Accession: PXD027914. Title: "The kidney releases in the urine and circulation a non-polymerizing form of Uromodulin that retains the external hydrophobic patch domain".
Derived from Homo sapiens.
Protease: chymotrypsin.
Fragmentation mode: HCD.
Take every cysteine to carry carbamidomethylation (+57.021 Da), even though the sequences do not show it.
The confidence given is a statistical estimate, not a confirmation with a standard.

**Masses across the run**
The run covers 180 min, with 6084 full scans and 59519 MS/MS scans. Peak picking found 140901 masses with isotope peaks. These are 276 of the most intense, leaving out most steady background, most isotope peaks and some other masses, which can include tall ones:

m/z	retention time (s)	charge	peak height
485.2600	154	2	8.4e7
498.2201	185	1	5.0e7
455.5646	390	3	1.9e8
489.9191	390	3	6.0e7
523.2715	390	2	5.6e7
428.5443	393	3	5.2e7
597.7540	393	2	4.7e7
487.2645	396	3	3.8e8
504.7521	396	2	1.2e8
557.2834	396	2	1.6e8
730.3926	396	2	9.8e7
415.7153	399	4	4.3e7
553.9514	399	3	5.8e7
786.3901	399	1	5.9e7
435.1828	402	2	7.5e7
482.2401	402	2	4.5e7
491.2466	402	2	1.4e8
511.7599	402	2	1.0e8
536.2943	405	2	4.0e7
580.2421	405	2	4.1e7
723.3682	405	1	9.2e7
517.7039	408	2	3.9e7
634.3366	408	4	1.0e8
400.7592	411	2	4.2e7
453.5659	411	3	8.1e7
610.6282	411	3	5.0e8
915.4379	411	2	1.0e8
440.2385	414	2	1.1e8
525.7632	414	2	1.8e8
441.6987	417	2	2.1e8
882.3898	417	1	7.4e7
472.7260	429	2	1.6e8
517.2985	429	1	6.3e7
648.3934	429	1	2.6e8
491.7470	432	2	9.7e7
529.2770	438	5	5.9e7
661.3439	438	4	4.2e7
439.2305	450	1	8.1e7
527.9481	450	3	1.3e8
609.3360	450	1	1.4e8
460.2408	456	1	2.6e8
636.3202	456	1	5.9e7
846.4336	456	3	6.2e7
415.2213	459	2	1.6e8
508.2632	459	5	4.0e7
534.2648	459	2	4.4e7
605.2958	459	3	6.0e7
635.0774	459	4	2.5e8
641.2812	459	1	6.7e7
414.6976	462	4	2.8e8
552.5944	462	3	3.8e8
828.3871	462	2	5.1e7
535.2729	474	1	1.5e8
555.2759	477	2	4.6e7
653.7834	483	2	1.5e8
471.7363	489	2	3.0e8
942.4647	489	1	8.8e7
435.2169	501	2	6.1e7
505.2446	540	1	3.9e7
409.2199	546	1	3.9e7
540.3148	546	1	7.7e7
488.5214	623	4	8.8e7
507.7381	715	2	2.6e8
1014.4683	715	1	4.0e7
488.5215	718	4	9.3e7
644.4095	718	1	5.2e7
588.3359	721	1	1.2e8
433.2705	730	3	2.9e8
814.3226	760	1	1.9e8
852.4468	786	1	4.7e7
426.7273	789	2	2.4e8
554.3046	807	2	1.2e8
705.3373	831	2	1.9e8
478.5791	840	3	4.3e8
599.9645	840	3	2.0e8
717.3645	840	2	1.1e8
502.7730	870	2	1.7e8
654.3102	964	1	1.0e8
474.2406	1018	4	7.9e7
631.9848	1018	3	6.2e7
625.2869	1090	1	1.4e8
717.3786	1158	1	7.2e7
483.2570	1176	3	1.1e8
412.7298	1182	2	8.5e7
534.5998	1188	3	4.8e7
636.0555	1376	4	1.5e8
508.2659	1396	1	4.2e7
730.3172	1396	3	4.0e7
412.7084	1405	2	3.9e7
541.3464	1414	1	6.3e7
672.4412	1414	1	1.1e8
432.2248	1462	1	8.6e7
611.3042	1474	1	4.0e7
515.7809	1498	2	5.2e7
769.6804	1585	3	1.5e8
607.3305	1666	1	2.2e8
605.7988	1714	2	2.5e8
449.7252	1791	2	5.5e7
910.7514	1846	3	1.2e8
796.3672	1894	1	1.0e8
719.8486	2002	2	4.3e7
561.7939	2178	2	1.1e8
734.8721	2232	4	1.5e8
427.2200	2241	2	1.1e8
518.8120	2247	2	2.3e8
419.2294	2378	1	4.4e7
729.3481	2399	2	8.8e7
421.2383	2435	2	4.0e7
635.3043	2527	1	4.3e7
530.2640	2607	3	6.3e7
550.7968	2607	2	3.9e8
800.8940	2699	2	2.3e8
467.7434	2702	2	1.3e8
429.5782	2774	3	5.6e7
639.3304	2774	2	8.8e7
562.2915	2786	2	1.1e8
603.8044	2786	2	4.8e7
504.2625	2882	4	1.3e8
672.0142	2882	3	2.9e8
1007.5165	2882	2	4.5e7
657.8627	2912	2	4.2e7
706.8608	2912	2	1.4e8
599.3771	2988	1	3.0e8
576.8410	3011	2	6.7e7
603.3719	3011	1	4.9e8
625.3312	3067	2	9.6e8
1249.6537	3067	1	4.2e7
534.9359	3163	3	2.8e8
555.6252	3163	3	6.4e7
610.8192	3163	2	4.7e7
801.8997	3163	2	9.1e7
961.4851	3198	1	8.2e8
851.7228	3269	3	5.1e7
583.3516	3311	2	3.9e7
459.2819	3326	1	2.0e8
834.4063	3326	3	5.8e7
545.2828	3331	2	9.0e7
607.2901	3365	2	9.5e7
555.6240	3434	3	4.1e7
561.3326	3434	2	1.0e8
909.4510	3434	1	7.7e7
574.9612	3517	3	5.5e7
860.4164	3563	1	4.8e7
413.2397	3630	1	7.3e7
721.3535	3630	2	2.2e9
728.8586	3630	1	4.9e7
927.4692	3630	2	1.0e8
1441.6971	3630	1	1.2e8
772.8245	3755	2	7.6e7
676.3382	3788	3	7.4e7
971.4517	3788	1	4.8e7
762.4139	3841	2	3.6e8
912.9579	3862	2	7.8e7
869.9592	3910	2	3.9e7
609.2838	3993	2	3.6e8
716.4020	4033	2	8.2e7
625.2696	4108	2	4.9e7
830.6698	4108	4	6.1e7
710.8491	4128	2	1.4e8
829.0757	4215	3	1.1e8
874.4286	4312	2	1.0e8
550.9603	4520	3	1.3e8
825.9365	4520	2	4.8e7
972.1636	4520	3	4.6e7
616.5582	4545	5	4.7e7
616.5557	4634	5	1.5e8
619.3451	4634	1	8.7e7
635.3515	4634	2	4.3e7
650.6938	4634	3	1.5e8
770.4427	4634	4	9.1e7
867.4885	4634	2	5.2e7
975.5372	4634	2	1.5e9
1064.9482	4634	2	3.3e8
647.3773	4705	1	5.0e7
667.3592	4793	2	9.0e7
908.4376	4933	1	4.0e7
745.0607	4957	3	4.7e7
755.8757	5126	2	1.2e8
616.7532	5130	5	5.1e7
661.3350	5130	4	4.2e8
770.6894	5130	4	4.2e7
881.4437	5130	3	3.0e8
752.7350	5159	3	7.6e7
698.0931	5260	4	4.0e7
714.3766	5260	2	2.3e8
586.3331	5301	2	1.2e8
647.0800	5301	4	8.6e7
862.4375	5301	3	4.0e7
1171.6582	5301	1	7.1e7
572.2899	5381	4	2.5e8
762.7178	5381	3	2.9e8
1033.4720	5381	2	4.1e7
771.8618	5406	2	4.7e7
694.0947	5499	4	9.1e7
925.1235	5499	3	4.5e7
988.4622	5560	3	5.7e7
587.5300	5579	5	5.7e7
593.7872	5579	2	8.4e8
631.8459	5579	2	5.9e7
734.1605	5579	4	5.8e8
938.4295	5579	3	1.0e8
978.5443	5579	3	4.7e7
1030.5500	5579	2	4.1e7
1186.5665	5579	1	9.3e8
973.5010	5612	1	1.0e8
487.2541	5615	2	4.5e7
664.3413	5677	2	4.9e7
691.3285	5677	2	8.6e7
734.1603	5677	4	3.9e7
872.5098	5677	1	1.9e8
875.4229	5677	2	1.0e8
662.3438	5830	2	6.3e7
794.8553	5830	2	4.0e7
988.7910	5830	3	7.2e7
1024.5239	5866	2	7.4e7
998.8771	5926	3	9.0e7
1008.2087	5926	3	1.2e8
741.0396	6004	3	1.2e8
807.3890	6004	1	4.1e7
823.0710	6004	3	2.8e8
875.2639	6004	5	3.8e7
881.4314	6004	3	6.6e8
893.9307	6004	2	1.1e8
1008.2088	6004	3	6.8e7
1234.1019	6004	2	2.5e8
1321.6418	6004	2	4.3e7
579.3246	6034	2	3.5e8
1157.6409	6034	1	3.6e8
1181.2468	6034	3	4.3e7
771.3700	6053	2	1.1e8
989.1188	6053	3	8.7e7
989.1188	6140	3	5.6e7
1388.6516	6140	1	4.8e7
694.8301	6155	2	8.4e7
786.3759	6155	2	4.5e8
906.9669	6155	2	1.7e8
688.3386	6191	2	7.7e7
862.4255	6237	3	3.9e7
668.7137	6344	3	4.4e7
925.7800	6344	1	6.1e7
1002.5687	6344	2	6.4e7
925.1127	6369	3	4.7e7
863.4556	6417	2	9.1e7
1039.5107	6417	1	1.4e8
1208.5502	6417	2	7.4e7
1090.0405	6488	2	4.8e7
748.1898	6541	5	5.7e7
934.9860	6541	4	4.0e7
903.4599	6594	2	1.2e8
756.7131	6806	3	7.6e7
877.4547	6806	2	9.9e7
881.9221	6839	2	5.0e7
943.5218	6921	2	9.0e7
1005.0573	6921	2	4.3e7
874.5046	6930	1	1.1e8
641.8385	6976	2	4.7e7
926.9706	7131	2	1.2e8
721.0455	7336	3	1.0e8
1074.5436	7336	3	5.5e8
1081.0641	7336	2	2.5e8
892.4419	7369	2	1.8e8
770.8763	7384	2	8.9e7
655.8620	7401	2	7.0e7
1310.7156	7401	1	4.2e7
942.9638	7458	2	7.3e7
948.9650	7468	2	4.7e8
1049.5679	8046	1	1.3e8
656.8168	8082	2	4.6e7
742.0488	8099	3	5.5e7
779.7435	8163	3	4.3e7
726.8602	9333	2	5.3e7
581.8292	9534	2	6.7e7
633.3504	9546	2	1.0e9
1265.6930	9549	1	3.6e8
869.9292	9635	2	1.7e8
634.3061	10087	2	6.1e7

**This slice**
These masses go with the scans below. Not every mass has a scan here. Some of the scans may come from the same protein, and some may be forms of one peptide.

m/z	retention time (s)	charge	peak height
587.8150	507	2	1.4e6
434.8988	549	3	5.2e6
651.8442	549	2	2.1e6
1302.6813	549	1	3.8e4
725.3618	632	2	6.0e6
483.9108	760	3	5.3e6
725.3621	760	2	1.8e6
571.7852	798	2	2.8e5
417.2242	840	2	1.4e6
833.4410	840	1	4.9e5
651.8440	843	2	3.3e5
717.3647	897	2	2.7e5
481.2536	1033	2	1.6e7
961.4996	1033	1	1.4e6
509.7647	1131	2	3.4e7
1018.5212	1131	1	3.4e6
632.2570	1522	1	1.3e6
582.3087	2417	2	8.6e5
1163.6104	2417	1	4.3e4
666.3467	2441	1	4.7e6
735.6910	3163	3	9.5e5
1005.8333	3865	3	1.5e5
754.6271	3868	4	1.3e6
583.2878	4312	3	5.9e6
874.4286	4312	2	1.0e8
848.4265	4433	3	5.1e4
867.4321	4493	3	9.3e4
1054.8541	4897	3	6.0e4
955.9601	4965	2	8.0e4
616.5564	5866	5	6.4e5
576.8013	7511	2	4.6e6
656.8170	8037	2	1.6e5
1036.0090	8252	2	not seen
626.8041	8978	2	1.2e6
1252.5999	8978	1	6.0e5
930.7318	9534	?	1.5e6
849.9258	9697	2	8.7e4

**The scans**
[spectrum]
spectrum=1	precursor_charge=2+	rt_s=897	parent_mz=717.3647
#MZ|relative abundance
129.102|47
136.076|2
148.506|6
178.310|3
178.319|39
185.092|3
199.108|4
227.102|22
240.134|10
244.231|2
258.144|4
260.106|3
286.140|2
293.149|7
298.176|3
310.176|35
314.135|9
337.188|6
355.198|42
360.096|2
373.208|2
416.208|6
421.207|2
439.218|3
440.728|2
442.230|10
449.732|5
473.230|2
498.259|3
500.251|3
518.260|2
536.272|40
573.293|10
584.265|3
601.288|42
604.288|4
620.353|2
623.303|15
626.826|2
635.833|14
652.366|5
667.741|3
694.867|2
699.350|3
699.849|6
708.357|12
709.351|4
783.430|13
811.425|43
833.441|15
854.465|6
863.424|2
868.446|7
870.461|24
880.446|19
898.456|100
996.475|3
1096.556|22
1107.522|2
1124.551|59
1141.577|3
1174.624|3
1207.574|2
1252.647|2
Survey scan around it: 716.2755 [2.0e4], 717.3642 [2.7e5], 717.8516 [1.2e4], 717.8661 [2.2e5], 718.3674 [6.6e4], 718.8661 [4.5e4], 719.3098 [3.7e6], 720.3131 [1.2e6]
Fragment assignments: 898.456 is b8 | 1124.551 is b10 | 811.425 is b7 | 601.288 is b5 | 355.198 is internal PEK | 536.272 is y4 | 310.176 is y2 | 870.461 is a8 | 1096.556 is a10 | 227.102 is internal PE | 880.446 is b8-H2O | 623.303 is y5 | 833.441 is y7 | 783.430 is a7 | 708.357 is prec-H2O^2+ | 442.230 is internal SPEK | 240.134 is internal EK-H2O | 573.293 is a5 | 314.135 is internal SPE | 293.149 is y2-NH3 | 416.208 is b3 | 337.188 is internal PEK-H2O | 449.732 is b8^2+ | 652.366 is internal PLSPEK | 199.108 is internal PE-CO | 258.144 is internal EK | 298.176 is internal PLS | 185.092 is internal SP | 498.259 is b9^2+ | 584.265 is b5-NH3 | 439.218 is y3 | 1174.624 is y10 | 260.106 is b2 | 626.826 is b11^2+ | 440.728 is b8-H2O^2+ | 473.230 is b4 | 518.260 is y4-H2O | 421.207 is y3-H2O | 1252.647 is b11 | 136.076 is immonium Y | 1107.522 is b10-NH3
Possible peptides:
1. MQRGQPLSPEKY	99%

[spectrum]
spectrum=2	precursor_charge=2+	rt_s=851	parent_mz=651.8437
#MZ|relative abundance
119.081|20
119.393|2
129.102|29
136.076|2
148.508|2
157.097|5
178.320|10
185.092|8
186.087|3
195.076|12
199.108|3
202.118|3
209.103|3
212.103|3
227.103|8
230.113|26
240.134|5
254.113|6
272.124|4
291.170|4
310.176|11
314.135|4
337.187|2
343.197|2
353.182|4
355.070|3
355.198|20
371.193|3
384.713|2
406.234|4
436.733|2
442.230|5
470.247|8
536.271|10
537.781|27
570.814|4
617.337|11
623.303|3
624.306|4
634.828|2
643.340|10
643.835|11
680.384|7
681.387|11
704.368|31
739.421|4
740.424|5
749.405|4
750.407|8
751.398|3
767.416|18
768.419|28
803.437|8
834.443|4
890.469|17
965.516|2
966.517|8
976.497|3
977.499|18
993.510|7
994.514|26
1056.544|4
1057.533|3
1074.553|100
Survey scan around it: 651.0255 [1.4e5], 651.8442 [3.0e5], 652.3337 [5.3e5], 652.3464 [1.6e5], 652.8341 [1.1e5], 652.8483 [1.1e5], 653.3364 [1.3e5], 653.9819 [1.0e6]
Relative to scan 1, the neutral mass is about 131.04 Da lighter. The peaks in common include scan 1's y2, y4 and y5. Shifted by that mass: scan 1's b5 to 470.247 (b4 here), b7 to 680.384 (b6 here), b8 to 767.416 (b7 here), b10 to 993.510 (b9 here).
Fragment assignments: 767.416 is b7 | 310.176 is y2 | 536.271 is y4 | 470.247 is b4 | 680.384 is b6 | 993.510 is b9 | 739.421 is a7 | 749.405 is b7-H2O | 623.303 is y5 | 965.516 is a9 | 136.076 is immonium Y
Possible peptides:
1. QRGQPLSPEKY	85%

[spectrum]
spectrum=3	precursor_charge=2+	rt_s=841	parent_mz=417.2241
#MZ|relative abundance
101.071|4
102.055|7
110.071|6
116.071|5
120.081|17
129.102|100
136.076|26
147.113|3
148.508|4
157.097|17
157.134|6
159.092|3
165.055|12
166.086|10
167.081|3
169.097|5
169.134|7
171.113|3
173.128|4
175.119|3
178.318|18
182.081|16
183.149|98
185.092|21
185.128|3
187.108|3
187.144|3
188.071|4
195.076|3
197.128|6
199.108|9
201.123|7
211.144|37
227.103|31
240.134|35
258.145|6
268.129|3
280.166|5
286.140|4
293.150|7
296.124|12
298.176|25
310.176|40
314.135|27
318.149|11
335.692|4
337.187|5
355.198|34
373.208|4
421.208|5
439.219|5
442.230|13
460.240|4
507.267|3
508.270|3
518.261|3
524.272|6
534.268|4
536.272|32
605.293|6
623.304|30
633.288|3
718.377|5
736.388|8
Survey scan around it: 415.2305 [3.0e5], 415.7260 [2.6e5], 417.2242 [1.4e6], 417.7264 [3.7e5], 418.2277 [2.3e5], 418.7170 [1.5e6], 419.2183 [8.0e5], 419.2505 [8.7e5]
Against scan 2, this peptide measures about 469.24 Da lighter. Shared peaks include scan 2's y2, y4 and y5. Shifted by that mass: that scan's b6 to 211.144 (b2 here), b7 to 298.176 (b3 here), b9 to 524.272 (b5 here).
Fragment assignments: 183.149 is a2 | 310.176 is y2 | 211.144 is b2 | 240.134 is internal EK-H2O | 355.198 is internal PEK | 536.272 is y4 | 227.103 is internal PE | 623.304 is y5 | 314.135 is internal SPE | 136.076 is immonium Y | 298.176 is b3 | 185.092 is internal SP | 157.097 is internal SP-CO | 182.081 is y1 | 442.230 is internal SPEK | 296.124 is internal SPE-H2O | 199.108 is internal PE-CO | 736.388 is y6 | 102.055 is immonium E | 293.150 is y2-NH3 | 201.123 is internal LS | 258.145 is internal EK | 524.272 is b5 | 605.293 is y5-H2O | 718.377 is y6-H2O | 439.219 is y3 | 337.187 is internal PEK-H2O | 421.208 is y3-H2O | 280.166 is b3-H2O | 173.128 is internal LS-CO | 518.261 is y4-H2O | 167.081 is internal SP-H2O
Possible peptides:
1. PLSPEKY	99%

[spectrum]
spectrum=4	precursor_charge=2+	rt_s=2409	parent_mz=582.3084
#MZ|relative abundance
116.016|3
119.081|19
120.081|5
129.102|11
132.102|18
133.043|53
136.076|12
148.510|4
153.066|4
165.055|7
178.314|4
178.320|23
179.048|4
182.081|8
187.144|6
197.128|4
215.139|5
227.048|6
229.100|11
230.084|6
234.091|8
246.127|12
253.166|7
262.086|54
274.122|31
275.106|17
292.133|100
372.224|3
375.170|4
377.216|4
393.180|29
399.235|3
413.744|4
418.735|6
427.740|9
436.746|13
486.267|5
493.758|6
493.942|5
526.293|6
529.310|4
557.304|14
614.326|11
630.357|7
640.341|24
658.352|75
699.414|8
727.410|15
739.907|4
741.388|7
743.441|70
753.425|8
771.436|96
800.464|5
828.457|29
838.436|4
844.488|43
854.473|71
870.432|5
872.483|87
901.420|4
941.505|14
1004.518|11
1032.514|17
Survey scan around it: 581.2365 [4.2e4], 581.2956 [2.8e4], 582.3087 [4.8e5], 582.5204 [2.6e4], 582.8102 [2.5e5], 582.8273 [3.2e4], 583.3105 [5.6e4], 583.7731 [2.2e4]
Fragment assignments: 292.133 is y2 | 771.436 is b7 | 872.483 is b8 | 658.352 is b6 | 854.473 is b8-H2O | 743.441 is a7 | 262.086 is internal TC | 133.043 is immonium C(cam) | 844.488 is a8 | 274.122 is y2-H2O | 393.180 is y3 | 640.341 is b6-H2O | 132.102 is y1 | 1032.514 is b9 | 557.304 is b5 | 436.746 is b8^2+ | 1004.518 is a9 | 427.740 is b8-H2O^2+ | 753.425 is b7-H2O | 234.091 is internal TC-CO | 630.357 is a6 | 253.166 is b2-NH3 | 187.144 is internal TI-CO | 486.267 is b4 | 215.139 is internal TI | 197.128 is internal TI-H2O | 377.216 is b7-H2O^2+ | 529.310 is a5 | 375.170 is y3-H2O | 399.235 is b3
Possible peptides:
1. LRESATITCL	99%

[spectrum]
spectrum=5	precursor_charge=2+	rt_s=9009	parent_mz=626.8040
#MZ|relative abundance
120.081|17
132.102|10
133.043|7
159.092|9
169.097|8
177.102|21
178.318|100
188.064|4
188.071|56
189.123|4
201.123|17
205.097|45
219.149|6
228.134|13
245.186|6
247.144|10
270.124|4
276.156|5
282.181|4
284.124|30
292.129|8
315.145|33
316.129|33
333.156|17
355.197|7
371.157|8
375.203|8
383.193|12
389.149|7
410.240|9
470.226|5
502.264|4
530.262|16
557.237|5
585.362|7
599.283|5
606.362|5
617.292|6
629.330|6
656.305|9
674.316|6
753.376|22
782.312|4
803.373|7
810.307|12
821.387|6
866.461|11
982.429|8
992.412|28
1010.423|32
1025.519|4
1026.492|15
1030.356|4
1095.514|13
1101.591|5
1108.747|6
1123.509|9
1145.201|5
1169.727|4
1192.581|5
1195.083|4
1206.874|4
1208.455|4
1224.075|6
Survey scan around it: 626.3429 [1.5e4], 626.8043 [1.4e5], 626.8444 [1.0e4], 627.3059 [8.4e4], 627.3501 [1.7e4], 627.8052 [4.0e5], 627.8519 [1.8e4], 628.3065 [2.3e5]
Fragment assignments: 205.097 is b2 | 316.129 is y2-NH3 | 315.145 is y2-H2O | 284.124 is internal PAD | 177.102 is a2 | 120.081 is immonium F | 333.156 is y2 | 530.262 is internal PADVF | 383.193 is internal PADV | 656.305 is b7-H2O | 159.092 is immonium W | 371.157 is internal SPAD | 375.203 is internal FVQ | 292.129 is b3 | 803.373 is b8-H2O | 629.330 is internal PADVFV | 821.387 is b8 | 674.316 is b7 | 557.237 is b6-H2O
Possible peptides:
1. GFSPADVFVQW	99%

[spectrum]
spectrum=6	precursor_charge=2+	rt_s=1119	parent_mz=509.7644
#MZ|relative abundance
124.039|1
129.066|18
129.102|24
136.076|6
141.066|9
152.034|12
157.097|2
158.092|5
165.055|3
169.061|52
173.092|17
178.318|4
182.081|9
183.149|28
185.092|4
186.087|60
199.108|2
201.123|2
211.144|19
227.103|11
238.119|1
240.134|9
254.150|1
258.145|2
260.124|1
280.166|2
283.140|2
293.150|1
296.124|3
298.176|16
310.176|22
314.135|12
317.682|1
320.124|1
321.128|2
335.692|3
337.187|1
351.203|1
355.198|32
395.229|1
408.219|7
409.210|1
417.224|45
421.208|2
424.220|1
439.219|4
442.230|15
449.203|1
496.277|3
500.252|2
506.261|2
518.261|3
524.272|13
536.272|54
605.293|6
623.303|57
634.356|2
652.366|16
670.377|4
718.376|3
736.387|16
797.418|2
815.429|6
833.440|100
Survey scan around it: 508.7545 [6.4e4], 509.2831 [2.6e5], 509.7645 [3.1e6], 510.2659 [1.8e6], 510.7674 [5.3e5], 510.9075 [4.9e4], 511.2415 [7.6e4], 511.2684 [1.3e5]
Against scan 3, this peptide measures about 185.08 Da heavier. Recurring here: scan 3's y1, y2, y3, y4, y5 and y6.
Fragment assignments: 833.440 is y7 | 186.087 is b2 | 623.303 is y5 | 536.272 is y4 | 169.061 is b2-NH3 | 417.224 is y7^2+ | 355.198 is internal PEK | 183.149 is internal PL-CO | 310.176 is y2 | 211.144 is internal PL | 298.176 is internal PLS | 652.366 is internal PLSPEK | 736.387 is y6 | 442.230 is internal SPEK | 524.272 is internal PLSPE | 314.135 is internal SPE | 227.103 is internal PE | 182.081 is y1 | 240.134 is internal EK-H2O | 408.219 is y7-H2O^2+ | 815.429 is y7-H2O | 605.293 is y5-H2O | 136.076 is immonium Y | 158.092 is a2 | 185.092 is internal SP | 439.219 is y3 | 718.376 is y6-H2O | 296.124 is internal SPE-H2O | 518.261 is y4-H2O | 258.145 is internal EK | 283.140 is b3 | 201.123 is internal LS | 157.097 is internal SP-CO | 421.208 is y3-H2O | 280.166 is internal PLS-H2O | 199.108 is internal PE-CO | 337.187 is internal PEK-H2O | 260.124 is y4-NH3^2+ | 395.229 is internal PLSP | 293.150 is y2-NH3
Possible peptides:
1. GQPLSPEKY	99%

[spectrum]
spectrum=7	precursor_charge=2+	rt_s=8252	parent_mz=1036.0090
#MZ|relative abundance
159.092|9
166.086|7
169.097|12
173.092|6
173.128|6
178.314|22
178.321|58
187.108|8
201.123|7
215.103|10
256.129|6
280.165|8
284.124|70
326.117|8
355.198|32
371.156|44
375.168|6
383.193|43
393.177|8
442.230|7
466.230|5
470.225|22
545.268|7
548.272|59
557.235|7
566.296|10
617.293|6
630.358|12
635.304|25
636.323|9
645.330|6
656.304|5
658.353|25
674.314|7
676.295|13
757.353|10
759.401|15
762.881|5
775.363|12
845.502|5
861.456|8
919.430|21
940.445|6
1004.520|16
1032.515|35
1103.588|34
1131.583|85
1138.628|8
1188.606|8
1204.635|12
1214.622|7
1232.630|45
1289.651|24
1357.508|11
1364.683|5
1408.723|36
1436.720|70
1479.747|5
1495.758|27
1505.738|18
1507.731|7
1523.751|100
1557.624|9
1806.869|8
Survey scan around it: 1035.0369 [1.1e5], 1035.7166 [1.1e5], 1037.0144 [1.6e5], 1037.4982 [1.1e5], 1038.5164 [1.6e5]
Fragment assignments: 1523.751 is b14 | 1131.583 is b10 | 1436.720 is b13 | 284.124 is internal PAD | 548.272 is y5 | 1232.630 is b11 | 371.156 is internal SPAD | 383.193 is internal PADV | 1408.723 is a13 | 1032.515 is b9 | 1103.588 is a10 | 1495.758 is a14 | 658.353 is b6 | 635.304 is y6 | 1289.651 is b12 | 919.430 is b8 | 1505.738 is b14-H2O | 1004.520 is a9 | 759.401 is b7 | 169.097 is internal PA | 630.358 is a6 | 1204.635 is a11 | 215.103 is internal DV | 566.296 is b10^2+ | 636.323 is b12-H2O^2+ | 1806.869 is b17 | 393.177 is internal TGFS | 187.108 is internal DV-CO | 1214.622 is b11-H2O | 166.086 is y1 | 545.268 is b5 | 201.123 is internal VT | 173.092 is internal AT | 256.129 is internal SPA | 173.128 is internal VT-CO | 940.445 is y9 | 375.168 is internal ITC | 617.293 is y6-H2O | 645.330 is b12^2+
Possible peptides:
1. RESATITCLVTGFSPADVF	99%

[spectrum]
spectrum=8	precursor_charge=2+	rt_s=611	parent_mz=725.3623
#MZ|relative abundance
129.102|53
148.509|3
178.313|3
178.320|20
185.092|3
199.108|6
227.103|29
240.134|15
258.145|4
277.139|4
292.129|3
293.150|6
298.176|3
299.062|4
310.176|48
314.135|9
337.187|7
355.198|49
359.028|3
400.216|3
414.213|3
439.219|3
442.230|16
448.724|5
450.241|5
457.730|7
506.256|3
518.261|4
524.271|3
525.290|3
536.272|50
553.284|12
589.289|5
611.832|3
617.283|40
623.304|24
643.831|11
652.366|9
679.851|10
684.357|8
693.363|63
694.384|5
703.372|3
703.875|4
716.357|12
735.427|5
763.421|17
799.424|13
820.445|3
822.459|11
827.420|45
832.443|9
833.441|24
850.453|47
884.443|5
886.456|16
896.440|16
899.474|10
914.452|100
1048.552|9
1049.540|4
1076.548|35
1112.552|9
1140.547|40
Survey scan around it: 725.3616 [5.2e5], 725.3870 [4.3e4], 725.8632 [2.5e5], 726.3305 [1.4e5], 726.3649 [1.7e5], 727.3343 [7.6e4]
Against scan 1, the neutral mass is about 16.00 Da heavier. Recurring here: that scan's y2, y3, y4, y5 and y7. Shifted by that mass, divided by the ion's charge: scan 1's b5 to 617.283, b7 to 827.420, b8 to 914.452, b8^2+ to 457.730, b9^2+ to 506.256.
Fragment assignments: 914.452 is b8 | 693.363 is prec-CH4SO^2+ | 536.272 is y4 | 355.198 is internal PEK | 310.176 is y2 | 850.453 is b8-CH4SO | 827.420 is b7 | 1140.547 is b10 | 617.283 is b5 | 1076.548 is b10-CH4SO | 227.103 is internal PE | 623.304 is y5 | 833.441 is y7 | 763.421 is b7-CH4SO | 896.440 is b8-H2O | 886.456 is a8 | 442.230 is internal SPEK | 240.134 is internal EK-H2O | 799.424 is a7 | 553.284 is b5-CH4SO | 716.357 is prec-H2O^2+ | 652.366 is internal PLSPEK | 314.135 is internal SPE | 1112.552 is a10 | 337.187 is internal PEK-H2O | 457.730 is b8^2+ | 199.108 is internal PE-CO | 293.150 is y2-NH3 | 448.724 is b8-H2O^2+ | 589.289 is a5 | 518.261 is y4-H2O | 258.145 is internal EK | 439.219 is y3 | 414.213 is b7^2+ | 506.256 is b9^2+ | 185.092 is internal SP | 524.271 is internal PLSPE | 298.176 is internal PLS
Possible peptides:
1. M(+15.99)QRGQPLSPEKY	90%

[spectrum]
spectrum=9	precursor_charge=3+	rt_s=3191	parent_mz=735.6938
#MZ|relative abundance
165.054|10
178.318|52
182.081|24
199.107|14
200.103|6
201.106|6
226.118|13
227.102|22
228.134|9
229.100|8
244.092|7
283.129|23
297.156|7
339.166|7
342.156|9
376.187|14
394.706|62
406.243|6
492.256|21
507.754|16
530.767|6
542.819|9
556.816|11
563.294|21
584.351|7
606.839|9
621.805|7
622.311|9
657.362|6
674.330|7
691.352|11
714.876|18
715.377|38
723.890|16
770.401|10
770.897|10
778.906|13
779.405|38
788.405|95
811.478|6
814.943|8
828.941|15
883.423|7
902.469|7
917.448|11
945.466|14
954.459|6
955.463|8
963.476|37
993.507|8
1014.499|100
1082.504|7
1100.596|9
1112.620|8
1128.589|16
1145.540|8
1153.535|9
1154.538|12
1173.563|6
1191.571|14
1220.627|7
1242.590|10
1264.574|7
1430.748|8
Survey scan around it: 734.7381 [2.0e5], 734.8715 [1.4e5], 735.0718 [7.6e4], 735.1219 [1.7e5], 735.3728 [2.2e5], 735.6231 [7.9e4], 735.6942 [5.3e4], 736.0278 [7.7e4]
Fragment assignments: 1014.499 is y9 | 788.405 is y7 | 394.706 is y7^2+ | 963.476 is b9 | 182.081 is y1 | 227.102 is internal PE | 492.256 is y4 | 563.294 is y5 | 507.754 is y9^2+ | 199.107 is internal PE-CO | 945.466 is b9-H2O | 1191.571 is b11 | 226.118 is internal PQ | 917.448 is y8 | 691.352 is y6 | 1242.590 is y11 | 622.311 is y11^2+ 13C | 1145.540 is y10 | 229.100 is internal PM | 621.805 is y11^2+ | 674.330 is y6-NH3 | 297.156 is internal PQA | 530.767 is b10^2+ | 201.106 is internal PM-CO | 1173.563 is b11-H2O | 200.103 is internal QA
Possible peptides:
1. SPEKYVTSAPMPEPQAPGRY	90%
Probable second peptide in the scan: LREGKQVGSGVTTDQVQAEAKESGPTTY (4+), giving 283.129 is y2 | 584.351 is b5 | 811.478 is b7 | 1082.504 is y10 | 1153.535 is y11

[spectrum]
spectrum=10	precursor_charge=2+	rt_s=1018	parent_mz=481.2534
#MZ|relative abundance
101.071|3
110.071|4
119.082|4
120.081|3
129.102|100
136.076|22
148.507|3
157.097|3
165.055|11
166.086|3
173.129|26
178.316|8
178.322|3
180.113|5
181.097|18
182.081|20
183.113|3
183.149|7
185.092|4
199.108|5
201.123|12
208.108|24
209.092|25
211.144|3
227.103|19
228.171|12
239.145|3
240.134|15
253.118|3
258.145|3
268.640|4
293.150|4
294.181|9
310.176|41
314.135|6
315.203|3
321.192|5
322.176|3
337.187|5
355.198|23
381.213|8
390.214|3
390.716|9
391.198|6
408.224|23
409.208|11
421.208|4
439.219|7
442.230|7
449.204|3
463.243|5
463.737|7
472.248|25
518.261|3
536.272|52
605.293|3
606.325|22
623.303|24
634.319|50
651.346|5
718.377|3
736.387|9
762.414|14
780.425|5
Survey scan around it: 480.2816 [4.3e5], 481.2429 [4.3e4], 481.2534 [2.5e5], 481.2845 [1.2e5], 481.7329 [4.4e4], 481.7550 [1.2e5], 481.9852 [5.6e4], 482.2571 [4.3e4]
Against scan 6, this peptide measures about 57.02 Da lighter. The peaks in common include that scan's y1, y2, y3, y4, y5 and y6.
Fragment assignments: 536.272 is y4 | 634.319 is b6-H2O | 310.176 is y2 | 173.129 is internal LS-CO | 209.092 is b2-NH3 | 472.248 is prec-H2O^2+ | 208.108 is b2-H2O | 623.303 is y5 | 355.198 is internal PEK | 408.224 is b4-H2O | 136.076 is immonium Y | 182.081 is y1 | 227.103 is internal PE | 240.134 is internal EK-H2O | 762.414 is b7-H2O | 201.123 is internal LS | 409.208 is b4-NH3 | 390.716 is b7^2+ | 736.387 is y6 | 183.149 is internal PL-CO | 442.230 is internal SPEK | 439.219 is y3 | 314.135 is internal SPE | 337.187 is internal PEK-H2O | 199.108 is internal PE-CO | 321.192 is b3-H2O | 780.425 is b7 | 293.150 is y2-NH3 | 421.208 is y3-H2O | 268.640 is y4^2+ | 185.092 is internal SP | 258.145 is internal EK | 101.071 is a1 | 183.113 is internal LS-H2O | 718.377 is y6-H2O | 322.176 is b3-NH3 | 211.144 is internal PL | 518.261 is y4-H2O | 605.293 is y5-H2O | 157.097 is internal SP-CO
Possible peptides:
1. QPLSPEKY	99%

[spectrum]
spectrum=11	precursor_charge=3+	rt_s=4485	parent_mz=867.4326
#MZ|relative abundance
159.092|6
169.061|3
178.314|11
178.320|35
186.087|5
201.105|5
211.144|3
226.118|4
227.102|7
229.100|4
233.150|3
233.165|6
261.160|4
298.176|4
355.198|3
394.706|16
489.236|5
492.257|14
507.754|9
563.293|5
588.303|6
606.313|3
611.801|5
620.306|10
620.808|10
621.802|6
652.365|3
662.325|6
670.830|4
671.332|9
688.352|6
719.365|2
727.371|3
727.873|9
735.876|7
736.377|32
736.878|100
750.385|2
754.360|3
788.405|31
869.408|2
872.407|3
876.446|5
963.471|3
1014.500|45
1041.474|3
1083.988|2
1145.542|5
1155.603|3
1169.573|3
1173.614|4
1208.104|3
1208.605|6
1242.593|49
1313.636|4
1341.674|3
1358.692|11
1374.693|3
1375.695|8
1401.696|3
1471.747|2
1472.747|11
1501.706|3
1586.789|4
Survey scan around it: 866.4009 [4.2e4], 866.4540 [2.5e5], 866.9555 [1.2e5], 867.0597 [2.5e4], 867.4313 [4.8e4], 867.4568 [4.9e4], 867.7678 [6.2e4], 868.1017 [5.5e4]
Relative to scan 9, this peptide measures about 395.22 Da heavier. The peaks in common include scan 9's y5, y7, y7^2+, y9, y9^2+, y10, y11 and y11^2+. Moved by the same mass: that scan's b9 to 1358.692 (b13 here), b11 to 1586.789 (b15 here).
Fragment assignments: 1242.593 is y11 | 1014.500 is y9 | 788.405 is y7 | 394.706 is y7^2+ | 492.257 is y4 | 1358.692 is b13 | 620.306 is internal PEPQAP | 507.754 is y9^2+ | 671.332 is b13-NH3^2+ | 1208.605 is y22^2+ 13C | 621.802 is y11^2+ | 563.293 is y5 | 186.087 is b2 | 1145.542 is y10 | 1586.789 is b15 | 298.176 is internal PLS | 1313.636 is y12 | 226.118 is internal APG | 1341.674 is b13-NH3 | 1208.104 is y22^2+ | 355.198 is internal PEK | 169.061 is b2-NH3 | 1501.706 is y14 | 652.365 is internal PLSPEK
Possible peptides:
1. GQPLSPEKYVTSAPMPEPQAPGRY	90%

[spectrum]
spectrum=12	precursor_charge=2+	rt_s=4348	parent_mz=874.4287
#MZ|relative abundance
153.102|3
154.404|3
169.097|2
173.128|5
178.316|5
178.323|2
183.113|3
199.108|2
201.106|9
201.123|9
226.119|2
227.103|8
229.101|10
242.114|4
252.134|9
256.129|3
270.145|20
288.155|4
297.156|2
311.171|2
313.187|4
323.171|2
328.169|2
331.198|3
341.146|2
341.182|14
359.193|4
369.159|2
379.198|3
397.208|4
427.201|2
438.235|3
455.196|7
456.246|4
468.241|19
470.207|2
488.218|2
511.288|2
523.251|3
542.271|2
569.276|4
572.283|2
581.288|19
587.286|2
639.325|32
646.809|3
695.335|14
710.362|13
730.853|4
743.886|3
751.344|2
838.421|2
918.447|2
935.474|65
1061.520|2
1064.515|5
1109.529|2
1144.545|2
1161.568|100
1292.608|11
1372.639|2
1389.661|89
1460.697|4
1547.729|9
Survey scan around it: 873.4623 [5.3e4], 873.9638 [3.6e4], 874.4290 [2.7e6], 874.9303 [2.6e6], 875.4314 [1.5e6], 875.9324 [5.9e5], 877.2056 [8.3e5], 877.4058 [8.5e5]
Fragment assignments: 1161.568 is y10 | 1389.661 is y12 | 935.474 is y8 | 639.325 is y5 | 270.145 is b3-H2O | 468.241 is y8^2+ | 581.288 is y10^2+ | 695.335 is y12^2+ | 341.182 is b4-H2O | 710.362 is y6 | 1292.608 is y11 | 229.101 is internal PM | 201.106 is internal PM-CO | 201.123 is b2 | 1547.729 is y14 | 227.103 is internal PE | 455.196 is internal PMPE | 173.128 is a2 | 1064.515 is y9 | 359.193 is b4 | 730.853 is y13^2+ | 456.246 is b5 | 1460.697 is y13 | 569.276 is b6-H2O | 288.155 is b3 | 523.251 is internal PEPQA | 646.809 is y11^2+ | 183.113 is b2-H2O | 438.235 is b5-H2O | 256.129 is internal SAP | 331.198 is a4 | 1372.639 is y12-NH3 | 587.286 is b6 | 226.119 is internal PQ | 838.421 is y7 | 918.447 is y8-NH3 | 297.156 is internal PQA | 572.283 is y10-H2O^2+ | 542.271 is y4 | 199.108 is internal PE-CO | 1144.545 is y10-NH3 | 1109.529 is b11 | 169.097 is internal AP
Possible peptides:
1. VTSAPMPEPQAPGRYF	99%

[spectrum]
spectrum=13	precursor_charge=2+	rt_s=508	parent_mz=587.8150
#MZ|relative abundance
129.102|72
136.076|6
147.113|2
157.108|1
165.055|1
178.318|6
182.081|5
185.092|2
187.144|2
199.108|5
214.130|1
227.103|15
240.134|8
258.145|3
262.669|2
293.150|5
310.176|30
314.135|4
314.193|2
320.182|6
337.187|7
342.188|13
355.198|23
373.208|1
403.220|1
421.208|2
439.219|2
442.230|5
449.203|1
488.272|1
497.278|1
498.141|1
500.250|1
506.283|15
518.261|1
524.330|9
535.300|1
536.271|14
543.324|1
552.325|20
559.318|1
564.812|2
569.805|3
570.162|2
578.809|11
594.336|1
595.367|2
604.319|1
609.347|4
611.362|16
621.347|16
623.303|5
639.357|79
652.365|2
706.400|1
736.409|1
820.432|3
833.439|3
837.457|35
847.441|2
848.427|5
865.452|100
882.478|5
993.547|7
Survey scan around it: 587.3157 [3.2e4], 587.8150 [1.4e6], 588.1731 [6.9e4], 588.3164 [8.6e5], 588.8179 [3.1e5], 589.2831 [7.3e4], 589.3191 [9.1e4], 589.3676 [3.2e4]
Relative to scan 2, this peptide measures about 128.06 Da lighter. Shared peaks include scan 2's y2, y4 and y5. Moved by the same mass: that scan's b4 to 342.188 (b3 here), b6 to 552.325 (b5 here), b7 to 639.357 (b6 here), b9 to 865.452 (b8 here).
Fragment assignments: 865.452 is b8 | 639.357 is b6 | 837.457 is a8 | 310.176 is y2 | 355.198 is internal PEK | 552.325 is b5 | 611.362 is a6 | 621.347 is b6-H2O | 227.103 is internal PE | 536.271 is y4 | 342.188 is b3 | 578.809 is prec-H2O^2+ | 524.330 is a5 | 240.134 is internal EK-H2O | 993.547 is b9 | 337.187 is internal PEK-H2O | 320.182 is b6^2+ | 136.076 is immonium Y | 623.303 is y5 | 442.230 is internal SPEK | 182.081 is y1 | 848.427 is b8-NH3 | 199.108 is internal PE-CO | 293.150 is y2-NH3 | 314.135 is internal SPE | 833.439 is y7 | 258.145 is internal EK | 185.092 is internal SP | 439.219 is y3 | 652.365 is internal PLSPEK | 314.193 is a3 | 421.208 is y3-H2O | 847.441 is b8-H2O | 488.272 is b9-H2O^2+ | 518.261 is y4-H2O | 497.278 is b9^2+ | 736.409 is b7 | 214.130 is b2 | 535.300 is b5-NH3
Possible peptides:
1. RGQPLSPEKY	99%

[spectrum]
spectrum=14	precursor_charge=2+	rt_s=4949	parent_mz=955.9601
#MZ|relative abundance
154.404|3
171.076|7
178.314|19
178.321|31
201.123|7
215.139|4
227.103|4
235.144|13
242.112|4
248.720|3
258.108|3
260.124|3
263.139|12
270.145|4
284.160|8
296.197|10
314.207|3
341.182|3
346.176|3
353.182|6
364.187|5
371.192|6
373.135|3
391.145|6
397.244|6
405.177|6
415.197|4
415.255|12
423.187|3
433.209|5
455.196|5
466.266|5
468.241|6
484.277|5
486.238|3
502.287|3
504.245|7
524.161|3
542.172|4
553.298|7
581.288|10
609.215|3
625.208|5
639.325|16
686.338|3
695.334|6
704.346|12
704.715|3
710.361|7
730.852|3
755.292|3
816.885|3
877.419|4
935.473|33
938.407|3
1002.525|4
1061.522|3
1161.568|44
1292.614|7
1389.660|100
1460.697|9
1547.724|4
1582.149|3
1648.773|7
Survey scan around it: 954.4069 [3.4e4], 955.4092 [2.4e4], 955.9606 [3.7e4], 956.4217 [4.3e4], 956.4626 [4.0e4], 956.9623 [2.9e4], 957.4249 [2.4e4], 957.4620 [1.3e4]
Against scan 12, the neutral mass is about 163.06 Da heavier. Shared peaks include scan 12's y10, y10^2+, y11, y12, y12^2+, y13, y13^2+ and y14. Shifted by that mass: that scan's b2 to 364.187 (b3 here).
Fragment assignments: 1389.660 is y12 | 1161.568 is y10 | 935.473 is y8 | 639.325 is y5 | 235.144 is a2 | 263.139 is b2 | 581.288 is y10^2+ | 1460.697 is y13 | 1648.773 is y15 | 504.245 is b5-H2O | 710.361 is y6 | 1292.614 is y11 | 201.123 is internal VT | 695.334 is y12^2+ | 468.241 is y8^2+ | 433.209 is b4-H2O | 364.187 is b3 | 455.196 is internal PMPE | 242.112 is internal TSA-H2O | 227.103 is internal PE | 1547.724 is y14 | 730.852 is y13^2+ | 260.124 is internal TSA | 346.176 is b3-H2O
Possible peptides:
1. YVTSAPMPEPQAPGRYF	99%

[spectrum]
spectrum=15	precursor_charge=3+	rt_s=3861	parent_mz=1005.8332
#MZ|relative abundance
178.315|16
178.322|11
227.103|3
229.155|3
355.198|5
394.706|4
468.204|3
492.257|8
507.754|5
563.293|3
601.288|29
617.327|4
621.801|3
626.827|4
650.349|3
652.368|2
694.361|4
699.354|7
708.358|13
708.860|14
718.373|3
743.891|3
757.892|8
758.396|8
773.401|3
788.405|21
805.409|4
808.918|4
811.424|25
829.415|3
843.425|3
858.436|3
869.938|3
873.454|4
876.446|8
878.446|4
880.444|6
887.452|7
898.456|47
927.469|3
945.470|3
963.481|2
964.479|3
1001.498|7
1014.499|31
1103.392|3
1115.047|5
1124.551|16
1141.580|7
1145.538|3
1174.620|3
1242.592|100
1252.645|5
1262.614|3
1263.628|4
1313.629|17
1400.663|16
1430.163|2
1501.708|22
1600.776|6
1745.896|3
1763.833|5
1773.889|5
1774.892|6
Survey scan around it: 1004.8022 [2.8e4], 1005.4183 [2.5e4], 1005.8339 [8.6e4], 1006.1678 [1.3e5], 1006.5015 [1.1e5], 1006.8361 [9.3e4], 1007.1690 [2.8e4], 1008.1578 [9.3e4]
Compared with scan 11, the neutral mass is about 415.20 Da heavier. Recurring here: that scan's y7^2+, y9, y9^2+, y10, y11, y11^2+, y12 and y14. Shifted by that mass: scan 11's b2 to 601.288 (b5 here), b13 to 1773.889 (b16 here).
Fragment assignments: 1242.592 is y11 | 898.456 is b8 | 1014.499 is y9 | 601.288 is b5 | 811.424 is b7 | 1501.708 is y14 | 788.405 is y7 | 1313.629 is y12 | 1124.551 is b10 | 1400.663 is y13 | 708.860 is b12^2+ 13C | 708.358 is b12^2+ | 492.257 is y4 | 758.396 is b13^2+ 13C | 757.892 is b13^2+ | 887.452 is b16^2+ | 1001.498 is b18^2+ | 699.354 is b12-H2O^2+ | 880.444 is b8-H2O | 1774.892 is b16 13C | 1600.776 is y15 | 355.198 is internal PEK | 1773.889 is b16 | 1252.645 is b11 | 507.754 is y9^2+ | 1763.833 is y16 | 394.706 is y7^2+ | 878.446 is b16-H2O^2+ | 1263.628 is y23-NH3^2+ | 617.327 is internal PEKYV | 626.827 is b11^2+ | 621.801 is y11^2+ | 1145.538 is y10 | 1262.614 is b23^2+ | 718.373 is internal PEKYVT | 227.103 is internal PE | 1745.896 is a16 | 843.425 is b15-NH3^2+ | 927.469 is b17-NH3^2+ | 563.293 is y5 | 652.368 is internal PLSPEK
Possible peptides:
1. MQRGQPLSPEKYVTSAPMPEPQAPGRY	99%

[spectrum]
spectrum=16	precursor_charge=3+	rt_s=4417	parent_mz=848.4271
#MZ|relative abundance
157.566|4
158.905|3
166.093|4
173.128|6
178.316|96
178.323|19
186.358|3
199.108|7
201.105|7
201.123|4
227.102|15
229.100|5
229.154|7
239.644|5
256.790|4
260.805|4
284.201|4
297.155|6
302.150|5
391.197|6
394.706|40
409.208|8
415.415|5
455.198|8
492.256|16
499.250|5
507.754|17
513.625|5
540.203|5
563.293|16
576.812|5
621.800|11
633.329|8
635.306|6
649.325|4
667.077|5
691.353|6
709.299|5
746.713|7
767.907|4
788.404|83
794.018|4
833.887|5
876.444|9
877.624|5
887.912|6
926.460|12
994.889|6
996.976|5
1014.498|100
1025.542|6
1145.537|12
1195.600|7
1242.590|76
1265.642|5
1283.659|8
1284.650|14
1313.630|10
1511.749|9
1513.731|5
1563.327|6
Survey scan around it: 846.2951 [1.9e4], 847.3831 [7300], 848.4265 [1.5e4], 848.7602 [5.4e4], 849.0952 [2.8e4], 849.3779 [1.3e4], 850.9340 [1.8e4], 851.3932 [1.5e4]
Relative to scan 11, this peptide measures about 57.02 Da lighter. Recurring here: scan 11's y7, y7^2+, y9, y9^2+, y10, y11, y11^2+ and y12.
Fragment assignments: 1014.498 is y9 | 788.404 is y7 | 1242.590 is y11 | 394.706 is y7^2+ | 507.754 is y9^2+ | 563.293 is y5 | 492.256 is y4 | 227.102 is internal PE | 1284.650 is b12-NH3 | 1145.537 is y10 | 926.460 is b8-NH3 | 621.800 is y11^2+ | 1313.630 is y12 | 1511.749 is b14-H2O | 1283.659 is b12-H2O | 455.198 is internal PMPE | 409.208 is b4-NH3 | 199.108 is internal PE-CO | 201.105 is internal PM-CO | 173.128 is internal LS-CO | 691.353 is y6 | 635.306 is b6-NH3 | 297.155 is internal PQA | 229.100 is internal PM | 201.123 is internal LS
Possible peptides:
1. QPLSPEKYVTSAPMPEPQAPGRY	90%

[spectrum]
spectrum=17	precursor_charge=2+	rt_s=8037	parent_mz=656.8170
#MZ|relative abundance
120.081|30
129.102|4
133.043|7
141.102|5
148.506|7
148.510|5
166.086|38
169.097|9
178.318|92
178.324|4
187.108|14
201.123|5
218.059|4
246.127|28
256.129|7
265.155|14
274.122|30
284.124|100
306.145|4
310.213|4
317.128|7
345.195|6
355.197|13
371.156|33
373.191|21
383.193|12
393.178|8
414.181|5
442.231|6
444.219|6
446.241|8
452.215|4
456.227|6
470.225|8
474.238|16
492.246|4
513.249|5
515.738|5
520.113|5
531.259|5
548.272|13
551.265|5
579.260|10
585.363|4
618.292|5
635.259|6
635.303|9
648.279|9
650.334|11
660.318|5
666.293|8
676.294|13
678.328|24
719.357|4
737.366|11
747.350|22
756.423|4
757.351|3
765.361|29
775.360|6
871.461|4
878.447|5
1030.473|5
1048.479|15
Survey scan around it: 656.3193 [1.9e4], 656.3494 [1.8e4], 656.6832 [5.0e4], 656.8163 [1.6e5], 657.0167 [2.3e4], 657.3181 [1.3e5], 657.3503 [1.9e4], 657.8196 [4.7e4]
Against scan 7, this peptide measures about 758.38 Da lighter. The peaks in common include that scan's y1, y5 and y6. Shifted by that mass: that scan's b10 to 373.191 (b3 here), b11 to 474.238 (b4 here), b12 to 531.259 (b5 here), b13 to 678.328 (b6 here), b14 to 765.361 (b7 here).
Fragment assignments: 284.124 is internal PAD | 166.086 is y1 | 371.156 is internal SPAD | 120.081 is immonium F | 274.122 is b2 | 765.361 is b7 | 246.127 is a2 | 678.328 is b6 | 747.350 is b7-H2O | 373.191 is b3 | 474.238 is b4 | 1048.479 is b10 | 265.155 is y2 | 548.272 is y5 | 383.193 is internal PADV | 737.366 is a7 | 650.334 is a6 | 169.097 is internal PA | 635.303 is y6 | 393.178 is internal TGFS | 446.241 is a4 | 256.129 is internal SPA | 133.043 is a1 | 345.195 is a3 | 456.227 is b4-H2O | 660.318 is b6-H2O | 513.249 is b5-H2O | 201.123 is internal VT | 531.259 is b5 | 1030.473 is b10-H2O | 141.102 is internal PA-CO | 306.145 is internal TGF
Possible peptides:
1. CLVTGFSPADVF	99%

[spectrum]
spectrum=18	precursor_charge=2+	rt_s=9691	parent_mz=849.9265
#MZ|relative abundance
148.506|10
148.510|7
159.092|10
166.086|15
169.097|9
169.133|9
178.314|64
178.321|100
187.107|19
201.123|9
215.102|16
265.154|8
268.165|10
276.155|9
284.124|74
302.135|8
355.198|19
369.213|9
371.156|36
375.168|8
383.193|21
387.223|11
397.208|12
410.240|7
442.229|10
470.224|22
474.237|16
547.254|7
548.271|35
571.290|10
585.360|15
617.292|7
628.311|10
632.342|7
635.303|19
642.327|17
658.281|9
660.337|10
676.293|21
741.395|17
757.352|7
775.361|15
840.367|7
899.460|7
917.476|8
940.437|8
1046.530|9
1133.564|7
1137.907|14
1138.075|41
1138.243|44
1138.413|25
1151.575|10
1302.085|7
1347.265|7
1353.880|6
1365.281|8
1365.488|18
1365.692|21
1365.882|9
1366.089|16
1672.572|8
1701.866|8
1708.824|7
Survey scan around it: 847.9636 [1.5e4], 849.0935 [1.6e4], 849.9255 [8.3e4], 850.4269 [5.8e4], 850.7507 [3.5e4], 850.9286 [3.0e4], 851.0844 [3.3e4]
Compared with scan 7, the neutral mass is about 372.16 Da lighter. Shared peaks include that scan's y1, y5, y6 and y9. Shifted by that mass: that scan's b8 to 547.254 (b5 here), b9 to 660.337 (b6 here), b12 to 917.476 (b9 here), b14 to 1151.575 (b11 here).
Fragment assignments: 284.124 is internal PAD | 371.156 is internal SPAD | 548.271 is y5 | 383.193 is internal PADV | 635.303 is y6 | 741.395 is b7-H2O | 642.327 is b6-H2O | 474.237 is internal TCLV | 166.086 is y1 | 387.223 is b4 | 1151.575 is b11 | 268.165 is b3-H2O | 660.337 is b6 | 369.213 is b4-H2O | 1046.530 is b10-H2O | 917.476 is b9 | 375.168 is internal ITC | 265.154 is y2 | 940.437 is y9 | 632.342 is a6 | 1133.564 is b11-H2O | 617.292 is y6-H2O | 899.460 is b9-H2O | 547.254 is b5
Possible peptides:
1. ATITCLVTGFSPADVF	99%

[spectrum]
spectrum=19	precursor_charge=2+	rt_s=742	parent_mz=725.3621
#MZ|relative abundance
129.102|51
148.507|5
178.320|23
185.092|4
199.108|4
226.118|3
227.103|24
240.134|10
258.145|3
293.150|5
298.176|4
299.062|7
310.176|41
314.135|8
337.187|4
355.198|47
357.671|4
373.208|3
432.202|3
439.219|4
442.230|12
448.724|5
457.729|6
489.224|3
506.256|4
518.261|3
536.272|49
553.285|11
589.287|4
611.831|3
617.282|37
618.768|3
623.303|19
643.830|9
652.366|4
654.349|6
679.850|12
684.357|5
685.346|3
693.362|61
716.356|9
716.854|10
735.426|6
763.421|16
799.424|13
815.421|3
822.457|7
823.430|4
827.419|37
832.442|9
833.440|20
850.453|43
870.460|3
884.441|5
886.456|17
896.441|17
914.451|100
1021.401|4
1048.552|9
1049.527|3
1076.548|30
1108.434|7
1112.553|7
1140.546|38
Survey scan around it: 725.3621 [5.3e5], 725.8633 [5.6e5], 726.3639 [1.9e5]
Same precursor as scan 8, but 2 min later. Shared peaks include that scan's b8^2+, b9^2+, b10, y2, y3, y4, y5 and y7.
Fragment assignments: 914.451 is b8 | 693.362 is prec-CH4SO^2+ | 536.272 is y4 | 355.198 is internal PEK | 850.453 is b8-CH4SO | 310.176 is y2 | 1140.546 is b10 | 617.282 is b5 | 827.419 is b7 | 1076.548 is b10-CH4SO | 227.103 is internal PE | 833.440 is y7 | 623.303 is y5 | 896.441 is b8-H2O | 886.456 is a8 | 763.421 is b7-CH4SO | 799.424 is a7 | 442.230 is internal SPEK | 553.285 is b5-CH4SO | 240.134 is internal EK-H2O | 716.854 is prec-NH3^2+ | 716.356 is prec-H2O^2+ | 314.135 is internal SPE | 1112.553 is a10 | 457.729 is b8^2+ | 293.150 is y2-NH3 | 448.724 is b8-H2O^2+ | 357.671 is b6^2+ | 199.108 is internal PE-CO | 337.187 is internal PEK-H2O | 652.366 is internal PLSPEK | 439.219 is y3 | 506.256 is b9^2+ | 298.176 is internal PLS | 589.287 is a5 | 185.092 is internal SP | 258.145 is internal EK | 432.202 is b3 | 518.261 is y4-H2O | 489.224 is b4 | 226.118 is internal QP
Possible peptides:
1. M(+15.99)QRGQPLSPEKY	99%

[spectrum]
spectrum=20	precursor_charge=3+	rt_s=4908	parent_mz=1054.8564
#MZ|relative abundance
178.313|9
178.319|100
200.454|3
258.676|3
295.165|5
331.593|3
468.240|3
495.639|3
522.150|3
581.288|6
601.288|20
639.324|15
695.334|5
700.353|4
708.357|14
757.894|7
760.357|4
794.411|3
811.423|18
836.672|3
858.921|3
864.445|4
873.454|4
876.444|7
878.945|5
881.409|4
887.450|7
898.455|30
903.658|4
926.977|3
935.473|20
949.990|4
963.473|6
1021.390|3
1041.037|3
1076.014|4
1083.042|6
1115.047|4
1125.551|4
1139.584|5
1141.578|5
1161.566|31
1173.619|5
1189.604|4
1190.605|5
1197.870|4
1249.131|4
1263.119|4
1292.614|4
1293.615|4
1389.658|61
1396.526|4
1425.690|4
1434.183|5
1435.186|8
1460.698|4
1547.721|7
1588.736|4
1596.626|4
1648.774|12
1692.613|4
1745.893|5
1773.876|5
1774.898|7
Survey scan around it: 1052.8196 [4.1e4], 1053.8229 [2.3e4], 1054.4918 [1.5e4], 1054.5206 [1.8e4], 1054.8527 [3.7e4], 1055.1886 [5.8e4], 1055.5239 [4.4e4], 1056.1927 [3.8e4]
Against scan 15, the neutral mass is about 147.07 Da heavier. Recurring here: scan 15's b5, b7, b8, b12^2+, b13^2+ and b16^2+. Moved by the same mass, divided by the ion's charge: scan 15's y4 to 639.324 (y5 here), y7 to 935.473 (y8 here), y7^2+ to 468.240 (y8^2+ here), y9 to 1161.566 (y10 here), y9^2+ to 581.288 (y10^2+ here).
Fragment assignments: 1389.658 is y12 | 1161.566 is y10 | 898.455 is b8 | 601.288 is b5 | 935.473 is y8 | 811.423 is b7 | 639.324 is y5 | 708.357 is b12^2+ | 1648.774 is y15 | 1547.721 is y14 | 887.450 is b16^2+ | 757.894 is b13^2+ | 581.288 is y10^2+ | 695.334 is y12^2+ | 1460.698 is y13 | 1293.615 is y11 13C | 1292.614 is y11 | 1076.014 is y19-NH3^2+ | 468.240 is y8^2+ | 926.977 is b17-H2O^2+
Possible peptides:
1. MQRGQPLSPEKYVTSAPMPEPQAPGRYF	90%

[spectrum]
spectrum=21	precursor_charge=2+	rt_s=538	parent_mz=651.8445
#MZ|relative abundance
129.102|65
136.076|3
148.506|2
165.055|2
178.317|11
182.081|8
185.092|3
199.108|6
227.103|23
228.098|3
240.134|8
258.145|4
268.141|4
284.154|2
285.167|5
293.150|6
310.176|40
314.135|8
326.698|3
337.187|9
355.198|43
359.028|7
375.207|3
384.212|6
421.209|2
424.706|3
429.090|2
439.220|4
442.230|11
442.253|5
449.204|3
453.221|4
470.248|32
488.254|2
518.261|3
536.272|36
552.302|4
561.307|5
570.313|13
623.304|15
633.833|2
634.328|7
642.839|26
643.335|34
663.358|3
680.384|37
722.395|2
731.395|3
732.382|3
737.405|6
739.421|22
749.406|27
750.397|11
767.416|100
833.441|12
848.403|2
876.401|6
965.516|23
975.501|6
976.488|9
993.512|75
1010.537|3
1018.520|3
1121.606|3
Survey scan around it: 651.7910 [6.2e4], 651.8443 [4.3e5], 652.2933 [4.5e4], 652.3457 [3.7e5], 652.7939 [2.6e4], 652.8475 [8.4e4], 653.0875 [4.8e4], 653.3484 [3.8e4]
The same precursor as scan 2, but 5 min earlier. Recurring here: scan 2's b4, b6, b7, b9, y2, y4 and y5.
Fragment assignments: 767.416 is b7 | 993.512 is b9 | 355.198 is internal PEK | 310.176 is y2 | 680.384 is b6 | 536.272 is y4 | 643.335 is prec-NH3^2+ | 470.248 is b4 | 749.406 is b7-H2O | 642.839 is prec-H2O^2+ | 227.103 is internal PE | 965.516 is a9 | 739.421 is a7 | 623.304 is y5 | 833.441 is y7 | 750.397 is b7-NH3 | 442.230 is internal SPEK | 976.488 is b9-NH3 | 337.187 is internal PEK-H2O | 240.134 is internal EK-H2O | 182.081 is y1 | 314.135 is internal SPE | 199.108 is internal PE-CO | 975.501 is b9-H2O | 293.150 is y2-NH3 | 384.212 is b7^2+ | 442.253 is a4 | 561.307 is b10^2+ | 285.167 is b2 | 453.221 is b4-NH3 | 258.145 is internal EK | 552.302 is b10-H2O^2+ | 268.141 is b2-NH3 | 439.220 is y3 | 136.076 is immonium Y | 518.261 is y4-H2O | 185.092 is internal SP | 663.358 is b6-NH3 | 1121.606 is b10 | 375.207 is b7-H2O^2+ | 1018.520 is y9 | 488.254 is b9-H2O^2+ | 284.154 is b5^2+ | 421.209 is y3-H2O
Possible peptides:
1. QRGQPLSPEKY	99%

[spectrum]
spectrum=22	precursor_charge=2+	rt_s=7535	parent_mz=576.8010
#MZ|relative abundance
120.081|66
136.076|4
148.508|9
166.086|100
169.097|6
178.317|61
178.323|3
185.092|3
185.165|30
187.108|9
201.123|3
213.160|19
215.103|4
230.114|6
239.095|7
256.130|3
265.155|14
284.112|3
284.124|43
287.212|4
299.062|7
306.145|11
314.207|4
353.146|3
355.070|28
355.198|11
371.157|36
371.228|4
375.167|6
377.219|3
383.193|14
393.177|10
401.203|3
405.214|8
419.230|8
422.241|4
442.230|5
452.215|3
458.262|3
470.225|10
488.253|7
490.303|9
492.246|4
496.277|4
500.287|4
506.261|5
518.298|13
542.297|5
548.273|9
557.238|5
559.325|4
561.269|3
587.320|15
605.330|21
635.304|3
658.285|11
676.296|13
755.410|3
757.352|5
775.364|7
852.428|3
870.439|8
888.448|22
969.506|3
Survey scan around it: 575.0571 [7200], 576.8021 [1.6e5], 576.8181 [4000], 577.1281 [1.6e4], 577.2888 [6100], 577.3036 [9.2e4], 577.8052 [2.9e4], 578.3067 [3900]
Against scan 17, the neutral mass is about 160.03 Da lighter. Recurring here: scan 17's y1, y2, y5 and y6. Moved by the same mass: that scan's b3 to 213.160 (b2 here), b4 to 314.207 (b3 here), b5 to 371.228 (b4 here), b6 to 518.298 (b5 here), b7 to 605.330 (b6 here).
Fragment assignments: 166.086 is y1 | 120.081 is immonium F | 284.124 is internal PAD | 371.157 is internal SPAD | 185.165 is a2 | 888.448 is b9 | 605.330 is b6 | 213.160 is b2 | 587.320 is b6-H2O | 383.193 is internal PADV | 265.155 is y2 | 518.298 is b5 | 306.145 is internal TGF | 393.177 is internal TGFS | 187.108 is internal DV-CO | 548.273 is y5 | 490.303 is a5 | 405.214 is internal VTGF | 870.439 is b9-H2O | 169.097 is internal PA | 215.103 is internal DV | 371.228 is b4 | 314.207 is b3 | 500.287 is b5-H2O | 256.130 is internal SPA | 201.123 is internal VT | 185.092 is internal SP | 635.304 is y6 | 969.506 is b10-H2O | 755.410 is b8-H2O
Possible peptides:
1. LVTGFSPADVF	99%

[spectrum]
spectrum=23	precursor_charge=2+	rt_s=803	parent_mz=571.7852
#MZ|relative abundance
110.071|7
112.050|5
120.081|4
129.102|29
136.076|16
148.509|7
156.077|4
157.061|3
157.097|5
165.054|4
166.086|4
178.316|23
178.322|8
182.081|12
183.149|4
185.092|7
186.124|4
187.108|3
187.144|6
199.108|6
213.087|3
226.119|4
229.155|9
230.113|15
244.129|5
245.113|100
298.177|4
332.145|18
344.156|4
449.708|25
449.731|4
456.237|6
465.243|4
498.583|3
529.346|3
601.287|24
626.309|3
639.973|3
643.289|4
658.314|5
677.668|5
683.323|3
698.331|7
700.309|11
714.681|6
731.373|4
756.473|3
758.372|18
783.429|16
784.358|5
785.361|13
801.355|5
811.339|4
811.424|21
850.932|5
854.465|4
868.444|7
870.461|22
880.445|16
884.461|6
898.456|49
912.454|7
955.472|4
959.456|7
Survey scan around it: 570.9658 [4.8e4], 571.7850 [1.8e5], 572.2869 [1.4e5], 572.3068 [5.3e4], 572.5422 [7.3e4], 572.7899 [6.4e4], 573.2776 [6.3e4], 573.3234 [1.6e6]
Against scan 1, the neutral mass is about 291.16 Da lighter. The peaks in common include scan 1's b5, b7, b8 and b8^2+. Shifted by that mass: scan 1's y4 to 245.113 (y2 here), y5 to 332.145 (y3 here).
Fragment assignments: 245.113 is y2 | 898.456 is b8 | 601.287 is b5 | 870.461 is a8 | 811.424 is b7 | 332.145 is y3 | 880.445 is b8-H2O | 783.429 is a7 | 298.177 is internal PLS | 449.731 is b8^2+
Possible peptides:
1. MQRGQPLSPE	90%

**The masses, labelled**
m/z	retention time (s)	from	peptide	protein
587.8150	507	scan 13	RGQPLSPEKY	IGHM
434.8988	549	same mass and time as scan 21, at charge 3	QRGQPLSPEKY	IGHM
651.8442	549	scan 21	QRGQPLSPEKY	IGHM
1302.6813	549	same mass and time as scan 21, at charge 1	QRGQPLSPEKY	IGHM
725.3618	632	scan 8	M(+15.99)QRGQPLSPEKY	IGHM
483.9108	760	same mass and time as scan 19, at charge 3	M(+15.99)QRGQPLSPEKY	IGHM
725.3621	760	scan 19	M(+15.99)QRGQPLSPEKY	IGHM
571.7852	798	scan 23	MQRGQPLSPE	IGHM
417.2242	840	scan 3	PLSPEKY	IGHM (or a close relative)
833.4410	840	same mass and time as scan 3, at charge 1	PLSPEKY	IGHM (or a close relative)
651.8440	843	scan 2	QRGQPLSPEKY	IGHM
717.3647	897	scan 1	MQRGQPLSPEKY	IGHM
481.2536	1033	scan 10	QPLSPEKY	IGHM
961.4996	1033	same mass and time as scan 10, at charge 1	QPLSPEKY	IGHM
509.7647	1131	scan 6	GQPLSPEKY	IGHM
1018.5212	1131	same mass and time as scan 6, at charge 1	GQPLSPEKY	IGHM
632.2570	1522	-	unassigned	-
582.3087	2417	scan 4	LRESATITCL	IGHM (or a close relative)
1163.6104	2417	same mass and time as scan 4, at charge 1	LRESATITCL	IGHM (or a close relative)
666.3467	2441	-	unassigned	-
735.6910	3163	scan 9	SPEKYVTSAPMPEPQAPGRY	IGHM (or a close relative)
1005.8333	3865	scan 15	MQRGQPLSPEKYVTSAPMPEPQAPGRY	IGHM
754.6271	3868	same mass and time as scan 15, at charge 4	MQRGQPLSPEKYVTSAPMPEPQAPGRY	IGHM
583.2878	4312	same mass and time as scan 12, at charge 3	VTSAPMPEPQAPGRYF	IGHM (or a close relative)
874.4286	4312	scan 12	VTSAPMPEPQAPGRYF	IGHM (or a close relative)
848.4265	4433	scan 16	QPLSPEKYVTSAPMPEPQAPGRY	IGHM
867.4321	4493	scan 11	GQPLSPEKYVTSAPMPEPQAPGRY	IGHM
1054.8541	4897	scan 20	MQRGQPLSPEKYVTSAPMPEPQAPGRYF	IGHM
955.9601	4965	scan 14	YVTSAPMPEPQAPGRYF	IGHM (or a close relative)
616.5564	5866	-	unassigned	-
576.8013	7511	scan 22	LVTGFSPADVF	IGHM (or a close relative)
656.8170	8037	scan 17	CLVTGFSPADVF	IGHM (or a close relative)
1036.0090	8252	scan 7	RESATITCLVTGFSPADVF	IGHM (or a close relative)
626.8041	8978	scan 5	GFSPADVFVQW	IGHM (or a close relative)
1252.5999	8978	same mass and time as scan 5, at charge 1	GFSPADVFVQW	IGHM (or a close relative)
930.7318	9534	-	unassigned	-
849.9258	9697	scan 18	ATITCLVTGFSPADVF	IGHM (or a close relative)

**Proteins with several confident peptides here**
- Scans 1, 2, 3, 4, 5, 6, 7, 8, 9, 10, 11, 12, 13, 14, 15, 16, 17, 18, 19, 20, 21, 22 and 23: 20 peptides of Immunoglobulin heavy constant mu (IGHM, P01871). These scans cover residues 343-393 of its 474 residues. 10 of the peptides could also come from a close relative.